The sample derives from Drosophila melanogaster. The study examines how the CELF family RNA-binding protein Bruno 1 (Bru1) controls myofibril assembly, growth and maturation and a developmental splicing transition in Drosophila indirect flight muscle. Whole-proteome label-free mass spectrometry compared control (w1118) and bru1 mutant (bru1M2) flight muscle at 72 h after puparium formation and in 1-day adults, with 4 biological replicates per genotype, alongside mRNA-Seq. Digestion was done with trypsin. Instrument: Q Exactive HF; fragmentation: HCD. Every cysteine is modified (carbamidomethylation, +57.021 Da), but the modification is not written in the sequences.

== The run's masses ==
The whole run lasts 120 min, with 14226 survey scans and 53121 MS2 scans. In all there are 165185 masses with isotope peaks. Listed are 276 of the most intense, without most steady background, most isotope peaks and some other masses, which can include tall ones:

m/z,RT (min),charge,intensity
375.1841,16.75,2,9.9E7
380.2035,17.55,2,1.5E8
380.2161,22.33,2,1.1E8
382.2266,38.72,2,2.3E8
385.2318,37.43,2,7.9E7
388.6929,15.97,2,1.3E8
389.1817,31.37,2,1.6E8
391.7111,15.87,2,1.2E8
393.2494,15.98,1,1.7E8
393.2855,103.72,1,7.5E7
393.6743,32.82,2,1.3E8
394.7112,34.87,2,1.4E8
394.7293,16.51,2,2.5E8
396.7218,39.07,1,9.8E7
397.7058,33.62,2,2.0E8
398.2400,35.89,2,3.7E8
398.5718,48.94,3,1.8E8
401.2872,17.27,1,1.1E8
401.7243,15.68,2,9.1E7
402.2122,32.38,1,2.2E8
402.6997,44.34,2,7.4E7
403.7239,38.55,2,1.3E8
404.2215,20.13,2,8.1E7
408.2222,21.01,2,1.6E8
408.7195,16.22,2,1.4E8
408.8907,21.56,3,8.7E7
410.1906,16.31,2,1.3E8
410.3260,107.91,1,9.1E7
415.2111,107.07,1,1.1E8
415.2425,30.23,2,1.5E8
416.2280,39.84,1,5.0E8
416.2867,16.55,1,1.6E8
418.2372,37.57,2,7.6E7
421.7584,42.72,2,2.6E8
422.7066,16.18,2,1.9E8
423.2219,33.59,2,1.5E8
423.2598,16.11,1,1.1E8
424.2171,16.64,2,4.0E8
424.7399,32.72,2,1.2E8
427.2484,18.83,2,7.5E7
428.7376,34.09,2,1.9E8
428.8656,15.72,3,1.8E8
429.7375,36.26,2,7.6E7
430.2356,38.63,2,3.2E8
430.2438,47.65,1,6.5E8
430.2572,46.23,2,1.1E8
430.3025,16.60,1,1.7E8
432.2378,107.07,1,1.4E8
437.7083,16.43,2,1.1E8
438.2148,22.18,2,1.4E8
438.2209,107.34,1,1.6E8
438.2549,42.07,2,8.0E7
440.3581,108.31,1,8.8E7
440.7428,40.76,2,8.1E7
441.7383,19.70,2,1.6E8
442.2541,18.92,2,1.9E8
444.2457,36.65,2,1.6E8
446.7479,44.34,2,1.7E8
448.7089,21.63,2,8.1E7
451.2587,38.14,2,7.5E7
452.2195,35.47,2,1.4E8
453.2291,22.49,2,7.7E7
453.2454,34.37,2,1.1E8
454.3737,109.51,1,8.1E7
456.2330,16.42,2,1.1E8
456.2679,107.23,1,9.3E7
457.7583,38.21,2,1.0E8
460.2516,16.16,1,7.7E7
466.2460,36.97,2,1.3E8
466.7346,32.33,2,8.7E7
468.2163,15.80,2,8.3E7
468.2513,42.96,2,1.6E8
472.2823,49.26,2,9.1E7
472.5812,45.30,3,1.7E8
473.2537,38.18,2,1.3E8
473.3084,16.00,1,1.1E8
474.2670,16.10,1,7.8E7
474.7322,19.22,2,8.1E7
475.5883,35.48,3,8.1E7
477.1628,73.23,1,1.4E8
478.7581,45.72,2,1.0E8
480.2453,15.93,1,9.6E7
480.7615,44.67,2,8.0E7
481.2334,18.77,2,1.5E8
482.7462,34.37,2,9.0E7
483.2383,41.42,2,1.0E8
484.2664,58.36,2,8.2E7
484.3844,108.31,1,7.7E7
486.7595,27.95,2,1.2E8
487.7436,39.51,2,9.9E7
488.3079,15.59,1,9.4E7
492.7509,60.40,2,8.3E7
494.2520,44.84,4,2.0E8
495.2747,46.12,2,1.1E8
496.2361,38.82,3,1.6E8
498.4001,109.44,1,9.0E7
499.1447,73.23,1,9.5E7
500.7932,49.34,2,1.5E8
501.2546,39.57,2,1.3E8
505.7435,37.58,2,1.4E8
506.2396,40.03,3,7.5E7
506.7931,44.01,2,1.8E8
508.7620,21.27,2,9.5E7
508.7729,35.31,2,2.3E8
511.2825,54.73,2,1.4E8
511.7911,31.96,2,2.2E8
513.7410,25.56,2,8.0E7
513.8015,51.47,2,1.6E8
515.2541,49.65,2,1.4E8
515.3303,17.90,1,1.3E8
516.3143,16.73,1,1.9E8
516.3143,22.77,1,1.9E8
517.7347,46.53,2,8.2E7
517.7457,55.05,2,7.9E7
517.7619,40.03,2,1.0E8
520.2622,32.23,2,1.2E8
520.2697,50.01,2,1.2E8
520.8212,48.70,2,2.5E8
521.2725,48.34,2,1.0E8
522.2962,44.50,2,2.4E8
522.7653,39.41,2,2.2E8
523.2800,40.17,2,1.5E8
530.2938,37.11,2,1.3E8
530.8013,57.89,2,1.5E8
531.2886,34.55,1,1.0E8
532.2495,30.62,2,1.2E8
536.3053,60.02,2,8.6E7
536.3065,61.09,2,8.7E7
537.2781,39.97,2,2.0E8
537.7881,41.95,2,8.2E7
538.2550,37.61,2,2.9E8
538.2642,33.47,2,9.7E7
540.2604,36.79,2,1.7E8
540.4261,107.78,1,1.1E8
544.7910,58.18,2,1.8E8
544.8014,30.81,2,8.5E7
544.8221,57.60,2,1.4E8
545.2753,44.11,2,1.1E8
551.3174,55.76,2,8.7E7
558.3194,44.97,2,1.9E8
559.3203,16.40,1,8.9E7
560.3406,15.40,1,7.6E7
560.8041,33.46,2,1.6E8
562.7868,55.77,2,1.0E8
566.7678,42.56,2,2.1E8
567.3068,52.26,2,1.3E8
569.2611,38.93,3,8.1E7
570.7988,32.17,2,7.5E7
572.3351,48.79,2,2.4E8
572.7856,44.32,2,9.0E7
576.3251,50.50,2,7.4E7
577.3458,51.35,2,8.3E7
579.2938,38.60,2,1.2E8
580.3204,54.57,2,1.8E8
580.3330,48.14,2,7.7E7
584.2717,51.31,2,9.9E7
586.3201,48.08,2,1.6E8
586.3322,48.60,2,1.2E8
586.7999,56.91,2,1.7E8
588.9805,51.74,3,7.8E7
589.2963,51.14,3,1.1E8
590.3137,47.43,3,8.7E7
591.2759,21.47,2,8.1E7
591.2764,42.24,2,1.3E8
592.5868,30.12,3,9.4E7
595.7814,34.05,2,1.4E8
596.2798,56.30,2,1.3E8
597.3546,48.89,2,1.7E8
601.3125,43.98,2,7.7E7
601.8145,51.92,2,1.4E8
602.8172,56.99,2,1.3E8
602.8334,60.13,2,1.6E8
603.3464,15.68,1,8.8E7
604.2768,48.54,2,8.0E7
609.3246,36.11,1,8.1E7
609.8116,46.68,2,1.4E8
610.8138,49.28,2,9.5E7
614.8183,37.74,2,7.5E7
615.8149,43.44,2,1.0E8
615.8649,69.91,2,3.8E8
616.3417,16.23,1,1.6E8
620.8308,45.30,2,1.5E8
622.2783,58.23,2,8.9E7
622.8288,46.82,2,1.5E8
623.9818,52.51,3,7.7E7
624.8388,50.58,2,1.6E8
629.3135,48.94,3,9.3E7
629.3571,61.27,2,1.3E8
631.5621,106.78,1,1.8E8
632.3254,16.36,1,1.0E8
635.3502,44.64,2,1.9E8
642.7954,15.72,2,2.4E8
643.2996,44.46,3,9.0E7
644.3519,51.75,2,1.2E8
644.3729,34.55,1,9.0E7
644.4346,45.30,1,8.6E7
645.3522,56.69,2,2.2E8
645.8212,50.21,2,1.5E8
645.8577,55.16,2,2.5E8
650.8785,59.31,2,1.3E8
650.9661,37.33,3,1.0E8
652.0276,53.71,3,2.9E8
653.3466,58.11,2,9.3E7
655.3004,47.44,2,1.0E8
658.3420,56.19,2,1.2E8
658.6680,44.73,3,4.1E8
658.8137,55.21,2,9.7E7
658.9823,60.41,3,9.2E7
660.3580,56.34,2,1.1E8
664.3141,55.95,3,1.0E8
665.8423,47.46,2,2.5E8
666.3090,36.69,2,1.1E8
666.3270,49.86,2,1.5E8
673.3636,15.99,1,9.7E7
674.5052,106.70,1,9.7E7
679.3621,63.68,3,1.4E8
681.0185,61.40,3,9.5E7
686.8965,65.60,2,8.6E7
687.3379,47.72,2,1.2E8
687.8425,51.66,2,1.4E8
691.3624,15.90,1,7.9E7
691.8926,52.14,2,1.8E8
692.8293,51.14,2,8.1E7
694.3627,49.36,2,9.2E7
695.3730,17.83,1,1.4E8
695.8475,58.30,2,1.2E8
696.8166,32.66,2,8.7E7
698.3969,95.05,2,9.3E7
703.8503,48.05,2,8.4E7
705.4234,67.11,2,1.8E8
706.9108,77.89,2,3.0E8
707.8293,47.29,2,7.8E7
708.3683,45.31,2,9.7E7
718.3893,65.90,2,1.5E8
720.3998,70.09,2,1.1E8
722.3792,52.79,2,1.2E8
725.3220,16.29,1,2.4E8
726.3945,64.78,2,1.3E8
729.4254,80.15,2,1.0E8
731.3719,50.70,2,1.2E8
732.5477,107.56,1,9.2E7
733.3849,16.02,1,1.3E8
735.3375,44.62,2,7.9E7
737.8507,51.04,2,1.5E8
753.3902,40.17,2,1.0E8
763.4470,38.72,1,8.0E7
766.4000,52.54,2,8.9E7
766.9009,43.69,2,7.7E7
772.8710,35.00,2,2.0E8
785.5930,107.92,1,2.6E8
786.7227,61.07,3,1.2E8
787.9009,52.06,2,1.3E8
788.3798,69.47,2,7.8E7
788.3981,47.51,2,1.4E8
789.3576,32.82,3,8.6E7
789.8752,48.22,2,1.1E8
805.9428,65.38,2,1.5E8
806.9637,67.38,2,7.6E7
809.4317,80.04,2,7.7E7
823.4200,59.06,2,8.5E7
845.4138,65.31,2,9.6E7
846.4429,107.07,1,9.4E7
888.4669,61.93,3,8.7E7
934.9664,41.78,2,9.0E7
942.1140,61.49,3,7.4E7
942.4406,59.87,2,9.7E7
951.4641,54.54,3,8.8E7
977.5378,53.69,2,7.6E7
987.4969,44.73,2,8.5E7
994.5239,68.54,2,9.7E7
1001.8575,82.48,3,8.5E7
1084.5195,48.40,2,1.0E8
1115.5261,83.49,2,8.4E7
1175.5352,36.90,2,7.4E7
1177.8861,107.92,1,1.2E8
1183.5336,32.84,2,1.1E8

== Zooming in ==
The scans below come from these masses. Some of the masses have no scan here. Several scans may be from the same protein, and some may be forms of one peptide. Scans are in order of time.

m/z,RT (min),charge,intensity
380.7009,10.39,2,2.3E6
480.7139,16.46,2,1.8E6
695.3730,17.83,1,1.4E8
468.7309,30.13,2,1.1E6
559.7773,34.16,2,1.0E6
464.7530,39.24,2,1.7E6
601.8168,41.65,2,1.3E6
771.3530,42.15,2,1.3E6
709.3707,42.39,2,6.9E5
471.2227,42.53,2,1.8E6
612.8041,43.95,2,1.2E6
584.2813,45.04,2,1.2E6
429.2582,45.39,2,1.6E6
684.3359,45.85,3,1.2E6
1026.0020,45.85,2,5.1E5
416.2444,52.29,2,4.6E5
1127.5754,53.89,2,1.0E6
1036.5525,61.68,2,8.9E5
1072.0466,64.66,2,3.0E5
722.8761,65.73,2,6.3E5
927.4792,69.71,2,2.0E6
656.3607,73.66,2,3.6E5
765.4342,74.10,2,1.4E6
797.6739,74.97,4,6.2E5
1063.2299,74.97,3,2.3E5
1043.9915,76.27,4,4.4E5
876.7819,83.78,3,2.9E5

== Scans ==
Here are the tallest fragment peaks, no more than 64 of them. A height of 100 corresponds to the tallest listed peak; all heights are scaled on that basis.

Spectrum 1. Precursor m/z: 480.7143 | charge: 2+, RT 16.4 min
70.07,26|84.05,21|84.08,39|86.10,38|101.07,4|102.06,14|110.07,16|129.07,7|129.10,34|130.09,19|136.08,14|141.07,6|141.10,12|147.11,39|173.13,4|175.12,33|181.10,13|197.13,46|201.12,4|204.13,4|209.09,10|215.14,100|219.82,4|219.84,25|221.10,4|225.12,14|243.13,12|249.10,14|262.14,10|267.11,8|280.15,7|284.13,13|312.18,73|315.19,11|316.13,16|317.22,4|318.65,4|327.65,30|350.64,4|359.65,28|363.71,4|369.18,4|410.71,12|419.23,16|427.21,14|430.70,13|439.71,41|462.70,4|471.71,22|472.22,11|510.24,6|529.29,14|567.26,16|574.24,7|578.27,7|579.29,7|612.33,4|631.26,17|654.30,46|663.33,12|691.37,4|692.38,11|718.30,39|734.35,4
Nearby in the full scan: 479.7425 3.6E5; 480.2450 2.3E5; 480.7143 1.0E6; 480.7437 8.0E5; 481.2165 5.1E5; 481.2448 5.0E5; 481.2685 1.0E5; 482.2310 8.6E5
Fragment annotation:
| m/z | ion |
|---|---|
| 175.12 | y1 +R |
| 312.18 | y2 +H |
| 427.21 | y3 +D |
| 574.24 | y4 +M(+15.99) |
| 631.26 | y5 +G |
| 316.13 | y5^2+ |
| 718.30 | y6 +S |
| 359.65 | y6^2+ |
| 243.13 | b2 +EL |
| 510.24 | y4-CH4SO |
| 567.26 | y5-CH4SO |
| 284.13 | y5-CH4SO^2+ |
| 654.30 | y6-CH4SO |
| 327.65 | y6-CH4SO^2+ |
| 350.64 | y6-H2O^2+ |
| 225.12 | b2-H2O |
| 369.18 | b4-H2O |
| 102.06 | a1 |
| 215.14 | a2 |
| 471.71 | p-H2O^2+ |
| 173.13 | int. LS-CO |
| 201.12 | int. LS |
| 84.05 | imm(E-H2O) |
| 86.10 | imm(L/I) |
| 110.07 | imm(H) |
Match: ELSGM(+15.99)DHR
Est. probability: 99%

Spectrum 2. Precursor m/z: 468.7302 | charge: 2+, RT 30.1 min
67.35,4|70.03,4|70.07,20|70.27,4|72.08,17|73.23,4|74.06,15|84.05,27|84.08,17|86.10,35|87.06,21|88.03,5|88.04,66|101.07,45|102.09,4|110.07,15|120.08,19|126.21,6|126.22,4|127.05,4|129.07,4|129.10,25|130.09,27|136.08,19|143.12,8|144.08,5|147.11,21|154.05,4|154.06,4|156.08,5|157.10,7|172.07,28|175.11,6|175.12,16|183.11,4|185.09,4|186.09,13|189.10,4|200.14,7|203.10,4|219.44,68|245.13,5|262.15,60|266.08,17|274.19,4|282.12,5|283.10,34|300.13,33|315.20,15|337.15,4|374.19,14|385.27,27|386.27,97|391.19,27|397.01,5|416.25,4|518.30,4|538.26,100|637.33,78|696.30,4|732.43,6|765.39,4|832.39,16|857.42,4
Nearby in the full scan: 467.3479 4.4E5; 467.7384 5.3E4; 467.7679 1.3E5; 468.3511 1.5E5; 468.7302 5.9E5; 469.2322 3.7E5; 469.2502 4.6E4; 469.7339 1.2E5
Fragment annotation:
| m/z | ion |
|---|---|
| 175.12 | y1 +R |
| 262.15 | y2 +S |
| 391.19 | y3 +E |
| 538.26 | y4 +F |
| 637.33 | y5 +V |
| 765.39 | y6 +Q |
| 172.07 | b2 +NG |
| 300.13 | b3 +Q |
| 245.13 | y2-NH3 |
| 374.19 | y6-H2O^2+ |
| 154.06 | b2-H2O |
| 282.12 | b3-H2O |
| 283.10 | b3-NH3 |
| 87.06 | a1 |
| 144.08 | a2 |
| 72.08 | imm(V) |
| 84.05 | imm(E-H2O) |
| 101.07 | imm(Q) |
| 120.08 | imm(F) |
Match: NGQVFESR
Est. probability: 99%

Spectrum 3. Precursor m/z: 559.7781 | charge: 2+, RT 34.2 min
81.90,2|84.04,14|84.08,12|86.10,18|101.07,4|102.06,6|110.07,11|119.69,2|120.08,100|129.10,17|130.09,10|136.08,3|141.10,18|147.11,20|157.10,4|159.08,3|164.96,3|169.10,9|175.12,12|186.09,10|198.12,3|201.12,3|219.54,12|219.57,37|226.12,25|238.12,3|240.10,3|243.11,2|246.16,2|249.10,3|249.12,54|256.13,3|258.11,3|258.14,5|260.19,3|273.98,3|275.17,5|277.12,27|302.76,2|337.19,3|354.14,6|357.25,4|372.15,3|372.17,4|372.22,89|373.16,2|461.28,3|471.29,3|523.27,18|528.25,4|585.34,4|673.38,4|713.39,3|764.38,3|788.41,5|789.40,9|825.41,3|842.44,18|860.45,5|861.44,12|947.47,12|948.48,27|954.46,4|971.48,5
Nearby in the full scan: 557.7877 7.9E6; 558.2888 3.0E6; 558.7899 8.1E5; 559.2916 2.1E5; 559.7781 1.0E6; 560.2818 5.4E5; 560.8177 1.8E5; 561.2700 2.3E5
Fragment annotation:
| m/z | ion |
|---|---|
| 147.11 | y1 +K |
| 275.17 | y2 +Q |
| 372.22 | y3 +P |
| 471.29 | y4 +V |
| 713.39 | y6 +QN |
| 842.44 | y7 +E |
| 971.48 | y8 +E |
| 277.12 | b2 +FE |
| 129.10 | y1-H2O |
| 130.09 | y1-NH3 |
| 258.14 | y2-NH3 |
| 825.41 | y7-NH3 |
| 954.46 | y8-NH3 |
| 249.12 | a2 |
| 198.12 | int. PQ-CO |
| 226.12 | int. PQ |
| 240.10 | int. EQ-H2O |
| 243.11 | int. QN |
| 258.11 | int. EQ |
| 354.14 | int. EQN-H2O |
| 372.15 | int. EQN |
| 84.04 | imm(E-H2O) |
| 84.08 | imm(K-NH3) |
| 101.07 | imm(Q) |
| 102.06 | imm(E) |
| 120.08 | imm(F) |
Match: FEEQNVPQK
Est. probability: 99%

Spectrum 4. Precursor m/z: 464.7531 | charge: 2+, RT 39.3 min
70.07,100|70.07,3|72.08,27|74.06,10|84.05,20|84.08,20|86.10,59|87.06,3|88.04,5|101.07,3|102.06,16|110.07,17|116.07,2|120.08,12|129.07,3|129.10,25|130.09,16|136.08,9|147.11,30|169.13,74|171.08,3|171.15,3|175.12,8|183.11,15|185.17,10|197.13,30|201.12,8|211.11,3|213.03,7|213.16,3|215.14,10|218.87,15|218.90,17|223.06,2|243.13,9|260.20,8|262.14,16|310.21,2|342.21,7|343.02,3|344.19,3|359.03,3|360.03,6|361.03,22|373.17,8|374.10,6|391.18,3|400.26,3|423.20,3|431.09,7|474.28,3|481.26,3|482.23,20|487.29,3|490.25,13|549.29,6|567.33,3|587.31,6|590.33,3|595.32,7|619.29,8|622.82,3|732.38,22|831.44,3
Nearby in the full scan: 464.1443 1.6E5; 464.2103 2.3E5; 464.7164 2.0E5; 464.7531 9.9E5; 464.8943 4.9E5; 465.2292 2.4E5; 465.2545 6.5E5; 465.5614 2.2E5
Fragment annotation:
| m/z | ion |
|---|---|
| 147.11 | y1 +K |
| 262.14 | y2 +D |
| 391.18 | y3 +E |
| 490.25 | y4 +V |
| 619.29 | y5 +E |
| 732.38 | y6 +L |
| 831.44 | y7 +V |
| 197.13 | b2 +PV |
| 310.21 | b3 +L |
| 129.10 | y1-H2O |
| 130.09 | y1-NH3 |
| 373.17 | y3-H2O |
| 169.13 | a2 |
| 185.17 | int. VL-CO |
| 213.16 | int. VL |
| 215.14 | int. LE-CO |
| 243.13 | int. LE |
| 70.07 | imm(P) |
| 72.08 | imm(V) |
| 84.05 | imm(E-H2O) |
| 84.08 | imm(K-NH3) |
| 86.10 | imm(L/I) |
| 88.04 | imm(D) |
| 102.06 | imm(E) |
Match: PVLEVEDK
Est. probability: 99%

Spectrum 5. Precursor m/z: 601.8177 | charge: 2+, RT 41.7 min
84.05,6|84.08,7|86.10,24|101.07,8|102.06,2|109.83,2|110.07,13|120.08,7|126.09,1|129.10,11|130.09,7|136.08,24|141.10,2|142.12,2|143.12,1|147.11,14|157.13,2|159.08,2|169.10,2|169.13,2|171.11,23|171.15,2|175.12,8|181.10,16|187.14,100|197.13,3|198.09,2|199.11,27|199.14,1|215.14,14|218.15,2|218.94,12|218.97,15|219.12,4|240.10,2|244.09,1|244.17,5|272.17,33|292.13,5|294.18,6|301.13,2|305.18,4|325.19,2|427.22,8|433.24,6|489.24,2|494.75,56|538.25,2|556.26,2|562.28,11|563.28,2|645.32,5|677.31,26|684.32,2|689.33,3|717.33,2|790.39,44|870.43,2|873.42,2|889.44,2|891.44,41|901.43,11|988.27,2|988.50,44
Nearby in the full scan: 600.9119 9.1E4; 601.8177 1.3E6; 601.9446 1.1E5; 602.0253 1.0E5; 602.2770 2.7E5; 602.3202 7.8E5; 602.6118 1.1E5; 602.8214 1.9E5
Fragment annotation:
| m/z | ion |
|---|---|
| 147.11 | y1 +K |
| 218.15 | y2 +A |
| 305.18 | y3 +S |
| 433.24 | y4 +Q |
| 562.28 | y5 +E |
| 677.31 | y6 +D |
| 790.39 | y7 +I |
| 891.44 | y8 +T |
| 988.50 | y9 +P |
| 494.75 | y9^2+ |
| 215.14 | b2 +TI |
| 129.10 | y1-H2O |
| 130.09 | y1-NH3 |
| 197.13 | b2-H2O |
| 294.18 | b3-H2O |
| 187.14 | a2 |
| 159.08 | int. SA |
| 171.11 | int. PT-CO |
| 181.10 | int. PT-H2O |
| 199.11 | int. PT |
| 427.22 | int. PTID |
| 84.05 | imm(E-H2O) |
| 84.08 | imm(K-NH3) |
| 86.10 | imm(L/I) |
| 101.07 | imm(Q) |
| 102.06 | imm(E) |
Match: TIPTIDEQSAK
Est. probability: 99%

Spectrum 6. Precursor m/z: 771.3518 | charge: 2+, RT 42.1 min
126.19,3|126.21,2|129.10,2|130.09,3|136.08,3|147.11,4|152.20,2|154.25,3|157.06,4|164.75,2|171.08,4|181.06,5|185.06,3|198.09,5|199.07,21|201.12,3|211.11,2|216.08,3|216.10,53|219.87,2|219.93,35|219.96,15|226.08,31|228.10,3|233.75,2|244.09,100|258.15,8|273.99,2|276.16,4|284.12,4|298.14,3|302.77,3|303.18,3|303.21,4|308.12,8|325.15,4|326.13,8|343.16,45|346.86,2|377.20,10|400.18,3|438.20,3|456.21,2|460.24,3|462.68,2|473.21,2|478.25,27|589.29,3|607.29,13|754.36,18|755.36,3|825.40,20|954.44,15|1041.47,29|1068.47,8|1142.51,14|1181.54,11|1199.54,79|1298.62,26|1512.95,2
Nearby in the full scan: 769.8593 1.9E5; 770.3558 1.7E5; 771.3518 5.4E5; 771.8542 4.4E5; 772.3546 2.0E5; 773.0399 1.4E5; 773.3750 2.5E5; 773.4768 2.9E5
Fragment annotation:
| m/z | ion |
|---|---|
| 147.11 | y1 +K |
| 276.16 | y2 +E |
| 377.20 | y3 +T |
| 478.25 | y4 +T |
| 607.29 | y5 +E |
| 754.36 | y6 +F |
| 825.40 | y7 +A |
| 954.44 | y8 +E |
| 1041.47 | y9 +S |
| 1142.51 | y10 +T |
| 1199.54 | y11 +G |
| 1298.62 | y12 +V |
| 244.09 | b2 +NE |
| 343.16 | b3 +V |
| 400.18 | b4 +G |
| 129.10 | y1-H2O |
| 130.09 | y1-NH3 |
| 258.15 | y2-H2O |
| 460.24 | y4-H2O |
| 589.29 | y5-H2O |
| 1181.54 | y11-H2O |
| 226.08 | b2-H2O |
| 325.15 | b3-H2O |
| 326.13 | b3-NH3 |
| 216.10 | a2 |
Match: NEVGTSEAFETTEK
Est. probability: 99%

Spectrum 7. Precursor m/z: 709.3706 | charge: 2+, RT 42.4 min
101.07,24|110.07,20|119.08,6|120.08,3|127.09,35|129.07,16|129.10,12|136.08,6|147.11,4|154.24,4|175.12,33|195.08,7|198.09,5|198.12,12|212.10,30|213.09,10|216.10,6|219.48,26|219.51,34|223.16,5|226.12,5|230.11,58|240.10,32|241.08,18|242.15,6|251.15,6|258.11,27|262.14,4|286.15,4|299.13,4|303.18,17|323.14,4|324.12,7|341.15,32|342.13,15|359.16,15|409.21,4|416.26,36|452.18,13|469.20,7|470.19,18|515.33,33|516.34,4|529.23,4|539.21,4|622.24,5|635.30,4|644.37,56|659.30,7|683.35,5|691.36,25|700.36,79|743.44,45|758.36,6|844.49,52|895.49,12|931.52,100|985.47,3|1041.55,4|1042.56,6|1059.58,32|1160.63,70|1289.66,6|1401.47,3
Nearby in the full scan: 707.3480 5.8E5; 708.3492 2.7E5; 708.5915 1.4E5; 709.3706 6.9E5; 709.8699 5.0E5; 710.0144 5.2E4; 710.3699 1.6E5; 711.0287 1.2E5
Fragment annotation:
| m/z | ion |
|---|---|
| 175.12 | y1 +R |
| 303.18 | y2 +Q |
| 416.26 | y3 +L |
| 515.33 | y4 +V |
| 644.37 | y5 +E |
| 743.44 | y6 +V |
| 844.49 | y7 +T |
| 931.52 | y8 +S |
| 1059.58 | y9 +Q |
| 1160.63 | y10 +T |
| 1289.66 | y11 +E |
| 258.11 | b2 +QE |
| 359.16 | b3 +T |
| 286.15 | y2-NH3 |
| 1042.56 | y9-NH3 |
| 240.10 | b2-H2O |
| 241.08 | b2-NH3 |
| 341.15 | b3-H2O |
| 342.13 | b3-NH3 |
| 469.20 | b4-H2O |
| 470.19 | b4-NH3 |
| 101.07 | a1 |
| 230.11 | a2 |
| 700.36 | p-H2O^2+ |
| 198.09 | int. QS-H2O |
| 216.10 | int. QS |
| 242.15 | int. LQ |
Match: QETQSTVEVLQR
Est. probability: 99%

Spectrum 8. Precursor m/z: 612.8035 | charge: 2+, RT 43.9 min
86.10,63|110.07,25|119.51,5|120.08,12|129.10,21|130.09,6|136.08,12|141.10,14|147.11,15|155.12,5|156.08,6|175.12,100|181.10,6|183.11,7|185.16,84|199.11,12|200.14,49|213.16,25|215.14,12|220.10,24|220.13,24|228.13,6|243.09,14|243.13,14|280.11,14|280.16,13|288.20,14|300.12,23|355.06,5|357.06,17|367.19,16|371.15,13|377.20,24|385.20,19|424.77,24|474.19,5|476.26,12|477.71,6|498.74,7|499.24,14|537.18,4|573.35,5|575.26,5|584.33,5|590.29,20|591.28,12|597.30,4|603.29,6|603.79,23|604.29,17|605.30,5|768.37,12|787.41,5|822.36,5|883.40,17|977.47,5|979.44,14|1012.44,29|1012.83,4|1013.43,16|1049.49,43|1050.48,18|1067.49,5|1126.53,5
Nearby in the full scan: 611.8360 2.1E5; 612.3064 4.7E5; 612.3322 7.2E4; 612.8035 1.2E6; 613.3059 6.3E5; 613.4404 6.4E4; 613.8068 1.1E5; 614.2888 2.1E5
Fragment annotation:
| m/z | ion |
|---|---|
| 147.11 | y1 +K |
| 377.20 | y3 +TE |
| 476.26 | y4 +V |
| 768.37 | y6 +YE |
| 883.40 | y7 +D |
| 1012.44 | y8 +E |
| 213.16 | b2 +VL |
| 129.10 | y1-H2O |
| 130.09 | y1-NH3 |
| 185.16 | a2 |
| 603.79 | p-H2O^2+ |
| 604.29 | p-NH3^2+ |
| 537.18 | int. EDYE |
| 86.10 | imm(L/I) |
| 136.08 | imm(Y) |
Match: VLEDYEVTEK
Est. probability: 99%

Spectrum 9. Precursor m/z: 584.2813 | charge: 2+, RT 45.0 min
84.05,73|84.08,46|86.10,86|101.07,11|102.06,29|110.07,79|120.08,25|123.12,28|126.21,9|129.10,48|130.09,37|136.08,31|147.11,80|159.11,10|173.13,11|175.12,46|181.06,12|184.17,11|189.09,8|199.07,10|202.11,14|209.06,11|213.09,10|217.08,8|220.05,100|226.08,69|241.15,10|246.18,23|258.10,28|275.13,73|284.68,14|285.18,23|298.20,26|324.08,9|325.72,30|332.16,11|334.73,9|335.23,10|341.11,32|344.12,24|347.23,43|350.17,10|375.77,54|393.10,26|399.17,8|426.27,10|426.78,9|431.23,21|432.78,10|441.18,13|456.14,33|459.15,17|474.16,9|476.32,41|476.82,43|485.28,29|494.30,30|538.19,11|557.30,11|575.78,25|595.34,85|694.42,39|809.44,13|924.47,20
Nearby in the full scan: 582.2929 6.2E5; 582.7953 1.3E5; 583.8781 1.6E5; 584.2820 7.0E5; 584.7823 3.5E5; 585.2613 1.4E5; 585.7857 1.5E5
Fragment annotation:
| m/z | ion |
|---|---|
| 147.11 | y1 +K |
| 246.18 | y2 +V |
| 347.23 | y3 +T |
| 494.30 | y4 +F |
| 595.34 | y5 +T |
| 694.42 | y6 +V |
| 809.44 | y7 +D |
| 924.47 | y8 +D |
| 129.10 | y1-H2O |
| 130.09 | y1-NH3 |
| 226.08 | b2-H2O |
| 341.11 | b3-H2O |
| 456.14 | b4-H2O |
| 102.06 | a1 |
| 575.78 | p-NH3^2+ |
| 332.16 | int. TFT-H2O |
| 350.17 | int. TFT |
| 84.05 | imm(E-H2O) |
| 84.08 | imm(K-NH3) |
| 120.08 | imm(F) |
Match: ENDDVTFTVK
Est. probability: 99%

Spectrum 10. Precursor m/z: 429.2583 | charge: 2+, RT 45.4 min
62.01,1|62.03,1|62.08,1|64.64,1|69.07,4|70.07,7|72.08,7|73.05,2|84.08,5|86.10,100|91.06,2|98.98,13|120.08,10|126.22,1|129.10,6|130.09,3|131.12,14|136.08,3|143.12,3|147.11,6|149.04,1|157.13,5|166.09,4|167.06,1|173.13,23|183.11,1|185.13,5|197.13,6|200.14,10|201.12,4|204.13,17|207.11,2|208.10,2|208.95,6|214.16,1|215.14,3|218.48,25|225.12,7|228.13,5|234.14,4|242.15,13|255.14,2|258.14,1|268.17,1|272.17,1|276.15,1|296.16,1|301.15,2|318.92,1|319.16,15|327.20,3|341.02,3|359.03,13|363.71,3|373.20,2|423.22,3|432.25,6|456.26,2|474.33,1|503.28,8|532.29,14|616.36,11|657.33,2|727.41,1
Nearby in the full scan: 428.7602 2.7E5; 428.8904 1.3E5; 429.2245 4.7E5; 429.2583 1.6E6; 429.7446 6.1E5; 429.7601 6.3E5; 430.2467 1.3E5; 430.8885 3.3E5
Fragment annotation:
| m/z | ion |
|---|---|
| 147.11 | y1 +K |
| 204.13 | y2 +G |
| 319.16 | y3 +D |
| 432.25 | y4 +I |
| 503.28 | y5 +A |
| 616.36 | y6 +L |
| 242.15 | b2 +IQ |
| 129.10 | y1-H2O |
| 130.09 | y1-NH3 |
| 301.15 | y3-H2O |
| 727.41 | y7-NH3 |
| 363.71 | y7-H2O^2+ |
| 225.12 | b2-NH3 |
| 214.16 | a2 |
| 157.13 | int. LA-CO |
| 185.13 | int. LA |
| 84.08 | imm(K-NH3) |
| 86.10 | imm(L/I) |
Match: IQLAIDGK
Est. probability: 99%

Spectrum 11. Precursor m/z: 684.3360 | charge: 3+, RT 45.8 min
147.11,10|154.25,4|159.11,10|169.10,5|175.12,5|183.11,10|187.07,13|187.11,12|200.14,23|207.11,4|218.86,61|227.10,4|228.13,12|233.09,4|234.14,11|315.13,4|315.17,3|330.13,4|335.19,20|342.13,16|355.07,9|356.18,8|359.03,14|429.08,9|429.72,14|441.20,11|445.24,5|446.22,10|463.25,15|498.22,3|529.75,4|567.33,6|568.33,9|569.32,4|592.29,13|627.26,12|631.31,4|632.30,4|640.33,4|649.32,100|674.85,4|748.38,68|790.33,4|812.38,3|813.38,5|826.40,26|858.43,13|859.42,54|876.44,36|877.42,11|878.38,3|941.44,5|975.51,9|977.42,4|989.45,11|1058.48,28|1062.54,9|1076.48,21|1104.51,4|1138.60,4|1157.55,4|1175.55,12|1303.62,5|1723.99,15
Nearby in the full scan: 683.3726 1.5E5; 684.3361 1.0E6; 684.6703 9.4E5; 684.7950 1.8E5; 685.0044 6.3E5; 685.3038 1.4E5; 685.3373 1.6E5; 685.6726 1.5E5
Fragment annotation:
| m/z | ion |
|---|---|
| 147.11 | y1 +K |
| 234.14 | y2 +S |
| 335.19 | y3 +T |
| 463.25 | y4 +Q |
| 592.29 | y5 +E |
| 649.32 | y6 +G |
| 748.38 | y7 +V |
| 876.44 | y8 +Q |
| 975.51 | y9 +V |
| 1062.54 | y10 +S |
| 813.38 | y15^2+ |
| 200.14 | b2 +AK |
| 640.33 | b6 |
| 826.40 | b8 +GE |
| 989.45 | b9 +Y |
| 1076.48 | b10 +S |
| 1175.55 | b11 +V |
| 1303.62 | b12 +Q |
| 445.24 | y4-H2O |
| 446.22 | y4-NH3 |
| 631.31 | y6-H2O |
| 858.43 | y8-H2O |
| 859.42 | y8-NH3 |
| 429.72 | y8-H2O^2+ |
| 183.11 | b2-NH3 |
| 1058.48 | b10-H2O |
| 529.75 | b10-H2O^2+ |
| 1157.55 | b11-H2O |
| 159.11 | int. SV-CO |
| 169.10 | int. SV-H2O |
| 187.07 | int. GE |
| 187.11 | int. SV |
| 227.10 | int. PE |
| 228.13 | int. VQ |
| 315.13 | int. GEQ |
| 315.17 | int. SVQ |
| 342.13 | int. PED |
| 441.20 | int. PEDV |
| 498.22 | int. PEDVG |
| 627.26 | int. PEDVGE |
Match: AKPEDVGEYSVQVGEQTSK
Est. probability: 99%

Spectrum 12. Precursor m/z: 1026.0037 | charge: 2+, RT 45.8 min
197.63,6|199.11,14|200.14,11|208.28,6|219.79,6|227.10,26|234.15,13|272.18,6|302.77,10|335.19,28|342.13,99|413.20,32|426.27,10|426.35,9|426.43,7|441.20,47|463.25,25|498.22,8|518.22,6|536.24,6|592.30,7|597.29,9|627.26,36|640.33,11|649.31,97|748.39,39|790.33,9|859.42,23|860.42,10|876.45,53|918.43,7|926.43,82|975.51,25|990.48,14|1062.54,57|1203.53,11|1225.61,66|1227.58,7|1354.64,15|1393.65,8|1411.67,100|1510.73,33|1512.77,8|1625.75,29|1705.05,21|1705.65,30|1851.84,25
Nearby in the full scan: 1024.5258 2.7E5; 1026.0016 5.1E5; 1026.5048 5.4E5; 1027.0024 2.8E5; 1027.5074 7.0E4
The same neutral mass as scan 11, at another charge and at about the same time. Recurring here: that scan's y3, y4, y5, y6, y7, y8, y9 and y10.
Fragment annotation:
| m/z | ion |
|---|---|
| 234.15 | y2 +SK |
| 335.19 | y3 +T |
| 463.25 | y4 +Q |
| 592.30 | y5 +E |
| 649.31 | y6 +G |
| 748.39 | y7 +V |
| 876.45 | y8 +Q |
| 975.51 | y9 +V |
| 1062.54 | y10 +S |
| 1225.61 | y11 +Y |
| 1354.64 | y12 +E |
| 1411.67 | y13 +G |
| 1510.73 | y14 +V |
| 1625.75 | y15 +D |
| 1851.84 | y17 +PE |
| 926.43 | y17^2+ |
| 990.48 | y18^2+ +K |
| 200.14 | b2 +AK |
| 640.33 | b6 |
| 859.42 | y8-NH3 |
| 1393.65 | y13-H2O |
| 199.11 | int. PE-CO |
| 227.10 | int. PE |
| 342.13 | int. PED |
| 441.20 | int. PEDV |
| 498.22 | int. PEDVG |
| 627.26 | int. PEDVGE |
Match: AKPEDVGEYSVQVGEQTSK
Est. probability: 99%

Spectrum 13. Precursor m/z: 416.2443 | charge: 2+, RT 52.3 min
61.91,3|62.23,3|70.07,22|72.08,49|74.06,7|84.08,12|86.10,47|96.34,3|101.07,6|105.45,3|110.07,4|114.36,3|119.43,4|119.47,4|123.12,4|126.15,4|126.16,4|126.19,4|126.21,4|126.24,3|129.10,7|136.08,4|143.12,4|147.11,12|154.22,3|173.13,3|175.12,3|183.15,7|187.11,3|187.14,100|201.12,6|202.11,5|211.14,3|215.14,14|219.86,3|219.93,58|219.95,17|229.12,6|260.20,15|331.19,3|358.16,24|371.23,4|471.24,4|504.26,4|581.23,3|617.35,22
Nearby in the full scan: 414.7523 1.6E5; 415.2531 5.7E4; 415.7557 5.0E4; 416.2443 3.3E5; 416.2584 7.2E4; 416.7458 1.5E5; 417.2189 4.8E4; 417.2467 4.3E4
Fragment annotation:
| m/z | ion |
|---|---|
| 147.11 | y1 +K |
| 260.20 | y2 +I |
| 504.26 | y4 +DE |
| 617.35 | y5 +L |
| 215.14 | b2 +TL |
| 129.10 | y1-H2O |
| 371.23 | y3-H2O |
| 74.06 | a1 |
| 187.14 | a2 |
| 201.12 | int. LD-CO |
| 229.12 | int. LD |
| 358.16 | int. LDE |
| 471.24 | int. LLDE |
| 84.08 | imm(K-NH3) |
| 86.10 | imm(L/I) |
Match: TLLDEIK
Est. probability: 90%

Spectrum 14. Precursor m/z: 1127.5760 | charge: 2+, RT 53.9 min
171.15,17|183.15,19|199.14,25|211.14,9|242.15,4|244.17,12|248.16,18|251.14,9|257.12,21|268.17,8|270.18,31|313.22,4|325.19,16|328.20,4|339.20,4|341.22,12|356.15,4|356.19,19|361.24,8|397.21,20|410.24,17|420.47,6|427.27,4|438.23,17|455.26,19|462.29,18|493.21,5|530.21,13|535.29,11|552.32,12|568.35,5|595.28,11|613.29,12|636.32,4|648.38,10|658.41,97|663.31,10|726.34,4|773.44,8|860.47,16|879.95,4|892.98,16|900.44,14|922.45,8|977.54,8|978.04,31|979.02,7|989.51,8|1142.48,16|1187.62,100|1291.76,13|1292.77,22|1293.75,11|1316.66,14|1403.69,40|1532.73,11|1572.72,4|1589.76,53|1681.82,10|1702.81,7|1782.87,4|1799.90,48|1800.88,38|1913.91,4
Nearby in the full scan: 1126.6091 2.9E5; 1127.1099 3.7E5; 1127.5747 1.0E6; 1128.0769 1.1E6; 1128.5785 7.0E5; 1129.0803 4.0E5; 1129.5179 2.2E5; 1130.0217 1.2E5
Fragment annotation:
| m/z | ion |
|---|---|
| 248.16 | y2 +TK |
| 361.24 | y3 +I |
| 462.29 | y4 +T |
| 658.41 | y6 +PV |
| 773.44 | y7 +D |
| 860.47 | y8 +S |
| 989.51 | y9 +E |
| 1187.62 | y11 +PT |
| 1316.66 | y12 +E |
| 1403.69 | y13 +S |
| 1532.73 | y14 +E |
| 1589.76 | y15 +G |
| 1799.90 | y17 +PI |
| 900.44 | y17^2+ |
| 1913.91 | y18 +N |
| 199.14 | b2 +VV |
| 270.18 | b3 +A |
| 341.22 | b4 +A |
| 455.26 | b5 +N |
| 552.32 | b6 +P |
| 1572.72 | y15-NH3 |
| 1782.87 | y17-NH3 |
| 438.23 | b5-NH3 |
| 535.29 | b6-NH3 |
| 648.38 | b7-NH3 |
| 171.15 | a2 |
| 313.22 | a4 |
| 427.27 | a5 |
| 183.15 | int. PI-CO |
| 211.14 | int. PI |
| 242.15 | int. VAA |
| 257.12 | int. AAN |
| 268.17 | int. PIG |
| 325.19 | int. NPI |
| 356.19 | int. VAAN |
| 397.21 | int. PIGE |
| 530.21 | int. PTESD |
| 613.29 | int. PIGESE |
Match: VVAANPIGESEPTESDPVTITK
Est. probability: 99%

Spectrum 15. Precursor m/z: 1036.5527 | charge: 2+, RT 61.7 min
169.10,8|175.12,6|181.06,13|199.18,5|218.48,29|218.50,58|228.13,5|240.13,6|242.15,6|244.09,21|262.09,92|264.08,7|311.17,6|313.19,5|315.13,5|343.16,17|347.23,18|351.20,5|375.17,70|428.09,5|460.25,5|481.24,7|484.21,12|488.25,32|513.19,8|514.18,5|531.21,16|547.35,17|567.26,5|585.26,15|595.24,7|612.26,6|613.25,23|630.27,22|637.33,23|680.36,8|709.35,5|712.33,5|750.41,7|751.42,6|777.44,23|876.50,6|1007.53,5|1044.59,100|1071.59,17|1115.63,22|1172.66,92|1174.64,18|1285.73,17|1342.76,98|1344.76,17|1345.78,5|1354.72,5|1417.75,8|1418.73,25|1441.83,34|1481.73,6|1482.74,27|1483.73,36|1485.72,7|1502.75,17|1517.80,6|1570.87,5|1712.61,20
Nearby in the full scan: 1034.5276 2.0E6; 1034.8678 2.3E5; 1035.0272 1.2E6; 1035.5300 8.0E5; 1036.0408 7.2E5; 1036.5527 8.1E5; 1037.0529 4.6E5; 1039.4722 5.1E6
Fragment annotation:
| m/z | ion |
|---|---|
| 347.23 | y3 +SLK |
| 547.35 | y5 +SI |
| 777.44 | y7 +TE |
| 876.50 | y8 +V |
| 1044.59 | y10 +PA |
| 1115.63 | y11 +A |
| 1172.66 | y12 +G |
| 1285.73 | y13 +L |
| 1342.76 | y14 +G |
| 1441.83 | y15 +V |
| 1570.87 | y16 +E |
| 630.27 | b6 |
| 169.10 | b2-H2O |
| 240.13 | b3-H2O |
| 484.21 | b5-NH3 |
| 612.26 | b6-H2O |
| 613.25 | b6-NH3 |
| 228.13 | int. GLG |
| 242.15 | int. LGA |
| 244.09 | int. EN |
| 315.13 | int. AEN |
| 343.16 | int. NEV |
Match: VSAENEVGLGAPAVTESISLK selected as M+1
Est. probability: 99%

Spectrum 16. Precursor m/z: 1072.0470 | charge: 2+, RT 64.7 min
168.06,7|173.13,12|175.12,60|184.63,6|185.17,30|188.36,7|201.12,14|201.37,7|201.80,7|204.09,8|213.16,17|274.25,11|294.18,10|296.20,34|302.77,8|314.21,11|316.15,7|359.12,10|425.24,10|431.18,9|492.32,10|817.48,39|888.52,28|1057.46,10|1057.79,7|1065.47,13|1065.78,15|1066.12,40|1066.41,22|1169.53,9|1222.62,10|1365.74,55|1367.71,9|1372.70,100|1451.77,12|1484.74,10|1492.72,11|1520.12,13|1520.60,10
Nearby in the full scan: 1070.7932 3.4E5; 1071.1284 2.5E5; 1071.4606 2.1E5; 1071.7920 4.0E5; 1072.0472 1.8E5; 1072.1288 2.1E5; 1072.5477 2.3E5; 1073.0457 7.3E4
Fragment annotation:
| m/z | ion |
|---|---|
| 294.18 | y2 +FK |
| 492.32 | y4 +VV |
| 817.48 | y7 +PVE |
| 888.52 | y8 +A |
| 1372.70 | y12 |
| 213.16 | b2 +VI |
| 314.21 | b3 +T |
| 296.20 | b3-H2O |
| 185.17 | a2 |
| 316.15 | int. TVD |
| 359.12 | int. DDQ |
| 425.24 | int. PVEV |
| 431.18 | int. TVDD |
Match: VITVDDQPEEEAPVEVVFK
Est. probability: 90%

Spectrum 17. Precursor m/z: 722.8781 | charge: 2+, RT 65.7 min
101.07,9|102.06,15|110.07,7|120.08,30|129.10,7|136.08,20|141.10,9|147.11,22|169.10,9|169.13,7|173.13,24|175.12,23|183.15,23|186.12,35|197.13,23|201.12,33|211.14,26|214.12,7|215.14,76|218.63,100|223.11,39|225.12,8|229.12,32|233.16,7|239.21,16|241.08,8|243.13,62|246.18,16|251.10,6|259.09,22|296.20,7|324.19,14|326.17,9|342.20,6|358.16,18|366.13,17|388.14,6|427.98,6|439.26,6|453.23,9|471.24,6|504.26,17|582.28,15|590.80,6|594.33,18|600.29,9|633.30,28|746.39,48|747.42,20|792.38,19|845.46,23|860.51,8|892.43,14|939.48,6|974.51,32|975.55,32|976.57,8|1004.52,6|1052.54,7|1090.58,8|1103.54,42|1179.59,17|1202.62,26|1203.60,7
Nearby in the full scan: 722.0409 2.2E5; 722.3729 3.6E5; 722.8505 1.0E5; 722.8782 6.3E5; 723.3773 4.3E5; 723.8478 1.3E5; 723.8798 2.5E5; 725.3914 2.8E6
Fragment annotation:
| m/z | ion |
|---|---|
| 147.11 | y1 +K |
| 246.18 | y2 +V |
| 504.26 | y4 +EE |
| 633.30 | y5 +E |
| 746.39 | y6 +I |
| 845.46 | y7 +V |
| 974.51 | y8 +E |
| 1103.54 | y9 +E |
| 1202.62 | y10 +V |
| 243.13 | b2 +EL |
| 342.20 | b3 +V |
| 471.24 | b4 +E |
| 600.29 | b5 +E |
| 129.10 | y1-H2O |
| 225.12 | b2-H2O |
| 324.19 | b3-H2O |
| 453.23 | b4-H2O |
| 582.28 | b5-H2O |
| 102.06 | a1 |
| 215.14 | a2 |
| 358.16 | int. VEE |
| 388.14 | int. EEE |
Match: ELVEEVIEEEVK
Est. probability: 99%

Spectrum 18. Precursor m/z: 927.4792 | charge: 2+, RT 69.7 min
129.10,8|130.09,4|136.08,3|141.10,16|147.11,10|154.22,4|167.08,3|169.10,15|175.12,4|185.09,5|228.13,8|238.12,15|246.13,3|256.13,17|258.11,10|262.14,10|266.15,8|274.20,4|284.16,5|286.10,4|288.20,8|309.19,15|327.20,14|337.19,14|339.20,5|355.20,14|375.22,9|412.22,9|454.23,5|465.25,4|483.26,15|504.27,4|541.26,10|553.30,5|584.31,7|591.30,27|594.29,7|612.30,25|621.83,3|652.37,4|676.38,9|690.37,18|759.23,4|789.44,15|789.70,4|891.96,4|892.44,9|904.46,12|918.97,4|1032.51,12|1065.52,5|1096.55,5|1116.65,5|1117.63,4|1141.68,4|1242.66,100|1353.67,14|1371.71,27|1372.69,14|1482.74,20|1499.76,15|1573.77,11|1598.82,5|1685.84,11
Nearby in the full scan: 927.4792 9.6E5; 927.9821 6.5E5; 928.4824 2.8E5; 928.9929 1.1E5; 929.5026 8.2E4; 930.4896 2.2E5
Fragment annotation:
| m/z | ion |
|---|---|
| 147.11 | y1 +K |
| 262.14 | y2 +D |
| 375.22 | y3 +L |
| 504.27 | y4 +E |
| 591.30 | y5 +S |
| 690.37 | y6 +V |
| 789.44 | y7 +V |
| 904.46 | y8 +D |
| 1032.51 | y9 +Q |
| 1242.66 | y11 +PL |
| 621.83 | y11^2+ |
| 1371.71 | y12 +E |
| 1499.76 | y13 +Q |
| 1598.82 | y14 +V |
| 1685.84 | y15 +S |
| 891.96 | y16^2+ +P |
| 169.10 | b2 +AP |
| 256.13 | b3 +S |
| 355.20 | b4 +V |
| 483.26 | b5 +Q |
| 612.30 | b6 +E |
| 1065.52 | b10 |
| 129.10 | y1-H2O |
| 130.09 | y1-NH3 |
| 1353.67 | y12-H2O |
| 1482.74 | y13-NH3 |
| 238.12 | b3-H2O |
| 337.19 | b4-H2O |
| 465.25 | b5-H2O |
| 594.29 | b6-H2O |
| 141.10 | a2 |
| 228.13 | a3 |
| 327.20 | a4 |
| 584.31 | a6 |
| 918.97 | p-NH3^2+ |
| 167.08 | int. PS-H2O |
| 185.09 | int. PS |
| 258.11 | int. QE |
| 266.15 | int. PSV-H2O |
| 284.16 | int. PSV |
| 339.20 | int. PLQ |
| 412.22 | int. PSVQ |
| 454.23 | int. VQEP |
| 541.26 | int. PSVQE |
| 553.30 | int. PLQDV |
| 652.37 | int. PLQDVV |
Match: APSVQEPLQDVVSELDK
Est. probability: 99%

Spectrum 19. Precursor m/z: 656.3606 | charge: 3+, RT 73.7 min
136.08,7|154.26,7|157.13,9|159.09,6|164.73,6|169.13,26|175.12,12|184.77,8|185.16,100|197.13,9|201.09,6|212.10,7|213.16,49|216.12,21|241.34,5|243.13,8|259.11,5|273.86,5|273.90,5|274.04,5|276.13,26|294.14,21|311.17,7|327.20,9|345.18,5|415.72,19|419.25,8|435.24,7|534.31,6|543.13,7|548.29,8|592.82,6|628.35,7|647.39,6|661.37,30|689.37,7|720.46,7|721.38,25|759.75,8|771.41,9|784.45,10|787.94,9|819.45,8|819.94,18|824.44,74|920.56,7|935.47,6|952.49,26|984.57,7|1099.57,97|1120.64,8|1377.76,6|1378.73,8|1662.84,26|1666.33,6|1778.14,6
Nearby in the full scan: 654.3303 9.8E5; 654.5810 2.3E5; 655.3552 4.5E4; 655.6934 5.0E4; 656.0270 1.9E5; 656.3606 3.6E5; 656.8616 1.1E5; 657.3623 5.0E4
Fragment annotation:
| m/z | ion |
|---|---|
| 175.12 | y1 +R |
| 435.24 | y3 +IM(+15.99) |
| 534.31 | y4 +V |
| 647.39 | y5 +L |
| 784.45 | y6 +H |
| 984.57 | y8 +SL |
| 592.82 | y10^2+ +EA |
| 628.35 | y11^2+ +A |
| 721.38 | y13^2+ +GE |
| 819.45 | y15^2+ +PV |
| 213.16 | b2 +LV |
| 327.20 | b3 +N |
| 720.46 | y6-CH4SO |
| 1120.64 | y10-CH4SO |
| 185.16 | a2 |
| 311.17 | int. VNP |
Match: LVNPVGEAEASLHLVIM(+15.99)R selected as M+3
Est. probability: 98%

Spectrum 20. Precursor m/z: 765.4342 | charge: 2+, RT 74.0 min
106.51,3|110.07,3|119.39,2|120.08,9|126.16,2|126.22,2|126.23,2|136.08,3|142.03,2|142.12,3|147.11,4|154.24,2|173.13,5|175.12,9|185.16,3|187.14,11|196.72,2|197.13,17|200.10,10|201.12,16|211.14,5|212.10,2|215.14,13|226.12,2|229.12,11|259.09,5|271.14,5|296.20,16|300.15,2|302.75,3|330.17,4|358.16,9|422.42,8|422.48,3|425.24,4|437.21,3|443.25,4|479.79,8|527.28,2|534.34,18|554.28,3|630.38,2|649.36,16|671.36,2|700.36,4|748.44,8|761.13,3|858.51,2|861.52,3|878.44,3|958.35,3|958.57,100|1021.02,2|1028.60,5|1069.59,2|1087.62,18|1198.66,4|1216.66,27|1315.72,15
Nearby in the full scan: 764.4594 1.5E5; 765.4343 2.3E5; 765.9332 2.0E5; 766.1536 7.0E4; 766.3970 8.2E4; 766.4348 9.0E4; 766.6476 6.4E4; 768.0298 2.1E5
Fragment annotation:
| m/z | ion |
|---|---|
| 175.12 | y1 +R |
| 534.34 | y4 +FVI |
| 649.36 | y5 +D |
| 748.44 | y6 +V |
| 861.52 | y7 +L |
| 958.57 | y8 +P |
| 479.79 | y8^2+ |
| 1087.62 | y9 +E |
| 1216.66 | y10 +E |
| 1315.72 | y11 +V |
| 215.14 | b2 +LT |
| 443.25 | b4 +VE |
| 1069.59 | y9-H2O |
| 1198.66 | y10-H2O |
| 197.13 | b2-H2O |
| 296.20 | b3-H2O |
| 425.24 | b4-H2O |
| 554.28 | b5-H2O |
| 187.14 | a2 |
| 173.13 | int. TV-CO |
| 201.12 | int. TV |
| 211.14 | int. PL |
| 229.12 | int. VE |
| 259.09 | int. EE |
| 330.17 | int. TVE |
| 358.16 | int. VEE |
| 120.08 | imm(F) |
Match: LTVEEPLVDFVIR
Est. probability: 99%

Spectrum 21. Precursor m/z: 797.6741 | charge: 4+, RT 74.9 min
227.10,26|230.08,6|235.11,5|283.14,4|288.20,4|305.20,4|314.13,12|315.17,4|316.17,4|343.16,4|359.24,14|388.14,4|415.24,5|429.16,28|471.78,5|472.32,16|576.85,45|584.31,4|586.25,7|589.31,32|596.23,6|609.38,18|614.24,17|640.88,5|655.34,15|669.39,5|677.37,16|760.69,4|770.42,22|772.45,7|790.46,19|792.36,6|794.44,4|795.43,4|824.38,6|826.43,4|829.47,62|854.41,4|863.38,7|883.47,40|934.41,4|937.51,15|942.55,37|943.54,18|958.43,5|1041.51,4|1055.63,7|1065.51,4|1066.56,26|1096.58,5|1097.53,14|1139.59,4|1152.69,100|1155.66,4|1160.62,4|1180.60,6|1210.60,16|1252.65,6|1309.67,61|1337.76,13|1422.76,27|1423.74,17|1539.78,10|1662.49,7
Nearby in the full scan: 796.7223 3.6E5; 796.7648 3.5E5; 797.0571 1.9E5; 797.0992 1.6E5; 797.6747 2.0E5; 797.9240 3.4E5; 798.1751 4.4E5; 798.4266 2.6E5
Fragment annotation:
| m/z | ion |
|---|---|
| 288.20 | y2 +IR |
| 359.24 | y3 +A |
| 472.32 | y4 +I |
| 609.38 | y5 +H |
| 305.20 | y5^2+ |
| 772.45 | y6 +Y |
| 829.47 | y7 +G |
| 415.24 | y7^2+ |
| 942.55 | y8 +L |
| 471.78 | y8^2+ |
| 1055.63 | y9 +L |
| 1152.69 | y10 +P |
| 576.85 | y10^2+ |
| 640.88 | y12^2+ +GA |
| 1337.76 | y13 +G |
| 669.39 | y13^2+ |
| 770.42 | y15^2+ +SD |
| 883.47 | y17^2+ +PE |
| 589.31 | y17^3+ |
| 677.37 | b7 |
| 790.46 | b8 +I |
| 937.51 | b9 +F |
| 1066.56 | b10 +E |
| 1252.65 | b11 +W |
| 1309.67 | b12 +G |
| 655.34 | b12^2+ |
| 1422.76 | b13 +L |
| 826.43 | y16-NH3^2+ |
| 227.10 | int. PE |
| 230.08 | int. DGG |
| 314.13 | int. PES |
| 429.16 | int. PESD |
Match: VLAANAHIFEWGLPESDGGAPLLGYHIAIR
Est. probability: 99%

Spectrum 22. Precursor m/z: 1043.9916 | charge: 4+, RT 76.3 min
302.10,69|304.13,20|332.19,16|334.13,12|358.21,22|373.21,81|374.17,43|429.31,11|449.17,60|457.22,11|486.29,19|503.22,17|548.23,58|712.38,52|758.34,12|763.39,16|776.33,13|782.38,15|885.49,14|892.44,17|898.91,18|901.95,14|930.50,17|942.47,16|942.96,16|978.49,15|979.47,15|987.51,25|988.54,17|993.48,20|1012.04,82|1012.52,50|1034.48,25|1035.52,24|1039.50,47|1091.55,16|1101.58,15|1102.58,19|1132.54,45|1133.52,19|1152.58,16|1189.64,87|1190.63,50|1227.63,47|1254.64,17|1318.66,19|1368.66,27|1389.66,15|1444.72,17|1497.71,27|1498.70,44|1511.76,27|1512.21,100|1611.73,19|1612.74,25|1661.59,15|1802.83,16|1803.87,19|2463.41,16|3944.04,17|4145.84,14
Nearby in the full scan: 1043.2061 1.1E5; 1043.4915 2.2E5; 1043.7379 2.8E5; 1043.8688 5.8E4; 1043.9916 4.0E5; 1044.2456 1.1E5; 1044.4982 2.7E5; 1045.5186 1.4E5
Fragment annotation:
| m/z | ion |
|---|---|
| 373.21 | y3 +PEK |
| 486.29 | y4 +I |
| 712.38 | y6 +PE |
| 978.49 | y8 +EH |
| 901.95 | y15^2+ |
| 1132.54 | y28^3+ |
| 302.10 | b3 +DGE |
| 449.17 | b4 +F |
| 548.23 | b5 +V |
| 1444.72 | y12-NH3 |
| 942.47 | y16-H2O^2+ |
| 942.96 | y16-NH3^2+ |
| 758.34 | b7-H2O |
| 374.17 | int. EPF |
Match: DGEFVVEPFEPSEFDRPEYVPDELEQIEHPEIPEK selected as M+2
Est. probability: 85%
Other possibilities: DGEFVVEPFEPSEFDRPEYVPDELEQ(+0.98)IEHPEIPEK selected as M+1, probability 5%
Deamidation and a 13C precursor both add about 1 Da.

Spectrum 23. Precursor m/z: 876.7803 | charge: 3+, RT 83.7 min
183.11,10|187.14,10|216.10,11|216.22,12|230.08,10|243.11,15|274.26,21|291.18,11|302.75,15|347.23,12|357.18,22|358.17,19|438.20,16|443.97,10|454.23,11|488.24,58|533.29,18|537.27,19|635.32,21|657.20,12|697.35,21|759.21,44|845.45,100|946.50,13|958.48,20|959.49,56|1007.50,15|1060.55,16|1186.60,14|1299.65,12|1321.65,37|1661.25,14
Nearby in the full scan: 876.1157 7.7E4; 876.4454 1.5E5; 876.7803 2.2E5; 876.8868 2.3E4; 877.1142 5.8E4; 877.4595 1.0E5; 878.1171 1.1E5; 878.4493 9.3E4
Fragment annotation:
| m/z | ion |
|---|---|
| 488.24 | y4 |
| 635.32 | y5 +F |
| 845.45 | y7 +PL |
| 946.50 | y8 +T |
| 1060.55 | y9 +N |
| 1321.65 | y11 +FN |
| 358.17 | b4 |
| 1007.50 | b10 |
| 438.20 | b5-NH3 |
| 537.27 | b6-NH3 |
| 216.10 | int. NT |
| 357.18 | int. EVQ |
Match: VSGNPVPEVQWLFNNTPLFPSER selected as M+1
Est. probability: 90%

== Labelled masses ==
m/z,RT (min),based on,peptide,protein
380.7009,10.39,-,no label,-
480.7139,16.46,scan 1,ELSGM(+15.99)DHR,sls
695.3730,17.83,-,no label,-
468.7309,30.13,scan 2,NGQVFESR,sls
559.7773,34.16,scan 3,FEEQNVPQK,sls
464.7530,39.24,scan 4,PVLEVEDK,sls
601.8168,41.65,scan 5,TIPTIDEQSAK,sls
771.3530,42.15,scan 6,NEVGTSEAFETTEK,sls
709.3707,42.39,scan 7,QETQSTVEVLQR,sls
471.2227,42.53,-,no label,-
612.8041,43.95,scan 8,VLEDYEVTEK,sls
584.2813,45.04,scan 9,ENDDVTFTVK,sls
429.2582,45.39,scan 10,IQLAIDGK,sls
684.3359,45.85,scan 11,AKPEDVGEYSVQVGEQTSK,sls
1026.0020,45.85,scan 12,AKPEDVGEYSVQVGEQTSK,sls
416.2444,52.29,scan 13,TLLDEIK,sls
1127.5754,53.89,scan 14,VVAANPIGESEPTESDPVTITK,sls
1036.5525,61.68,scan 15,VSAENEVGLGAPAVTESISLK selected as M+1,sls
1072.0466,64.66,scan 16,VITVDDQPEEEAPVEVVFK,sls
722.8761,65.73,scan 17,ELVEEVIEEEVK,sls
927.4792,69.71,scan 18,APSVQEPLQDVVSELDK,sls
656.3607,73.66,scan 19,LVNPVGEAEASLHLVIM(+15.99)R selected as M+3,sls
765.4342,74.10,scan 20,LTVEEPLVDFVIR,sls
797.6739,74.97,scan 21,VLAANAHIFEWGLPESDGGAPLLGYHIAIR,sls
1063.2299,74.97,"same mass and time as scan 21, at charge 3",VLAANAHIFEWGLPESDGGAPLLGYHIAIR,sls
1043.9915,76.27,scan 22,DGEFVVEPFEPSEFDRPEYVPDELEQIEHPEIPEK selected as M+2,sls
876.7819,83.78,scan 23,VSGNPVPEVQWLFNNTPLFPSER selected as M+1,sls

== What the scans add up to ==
- Scans 1, 2, 3, 4, 5, 6, 7, 8, 9, 10, 11, 12, 13, 14, 15, 16, 17, 18, 19, 20, 21, 22 and 23: 22 peptides of Titin (sls, Q9I7U4). These scans cover residues 13526-13532, 15044-15078, 15473-15491, 15738-15749, 16829-16837, 16846-16868, 16956-16963, 16994-17005, 17012-17021, 17142-17149, 17158-17176, 17179-17191, 17292-17301, 17325-17335, 17353-17370, 17472-17488, 17509-17516, 17563-17570, 17732-17753, 17837-17850, 17934-17954 and 17991-18020 of its 18141 residues.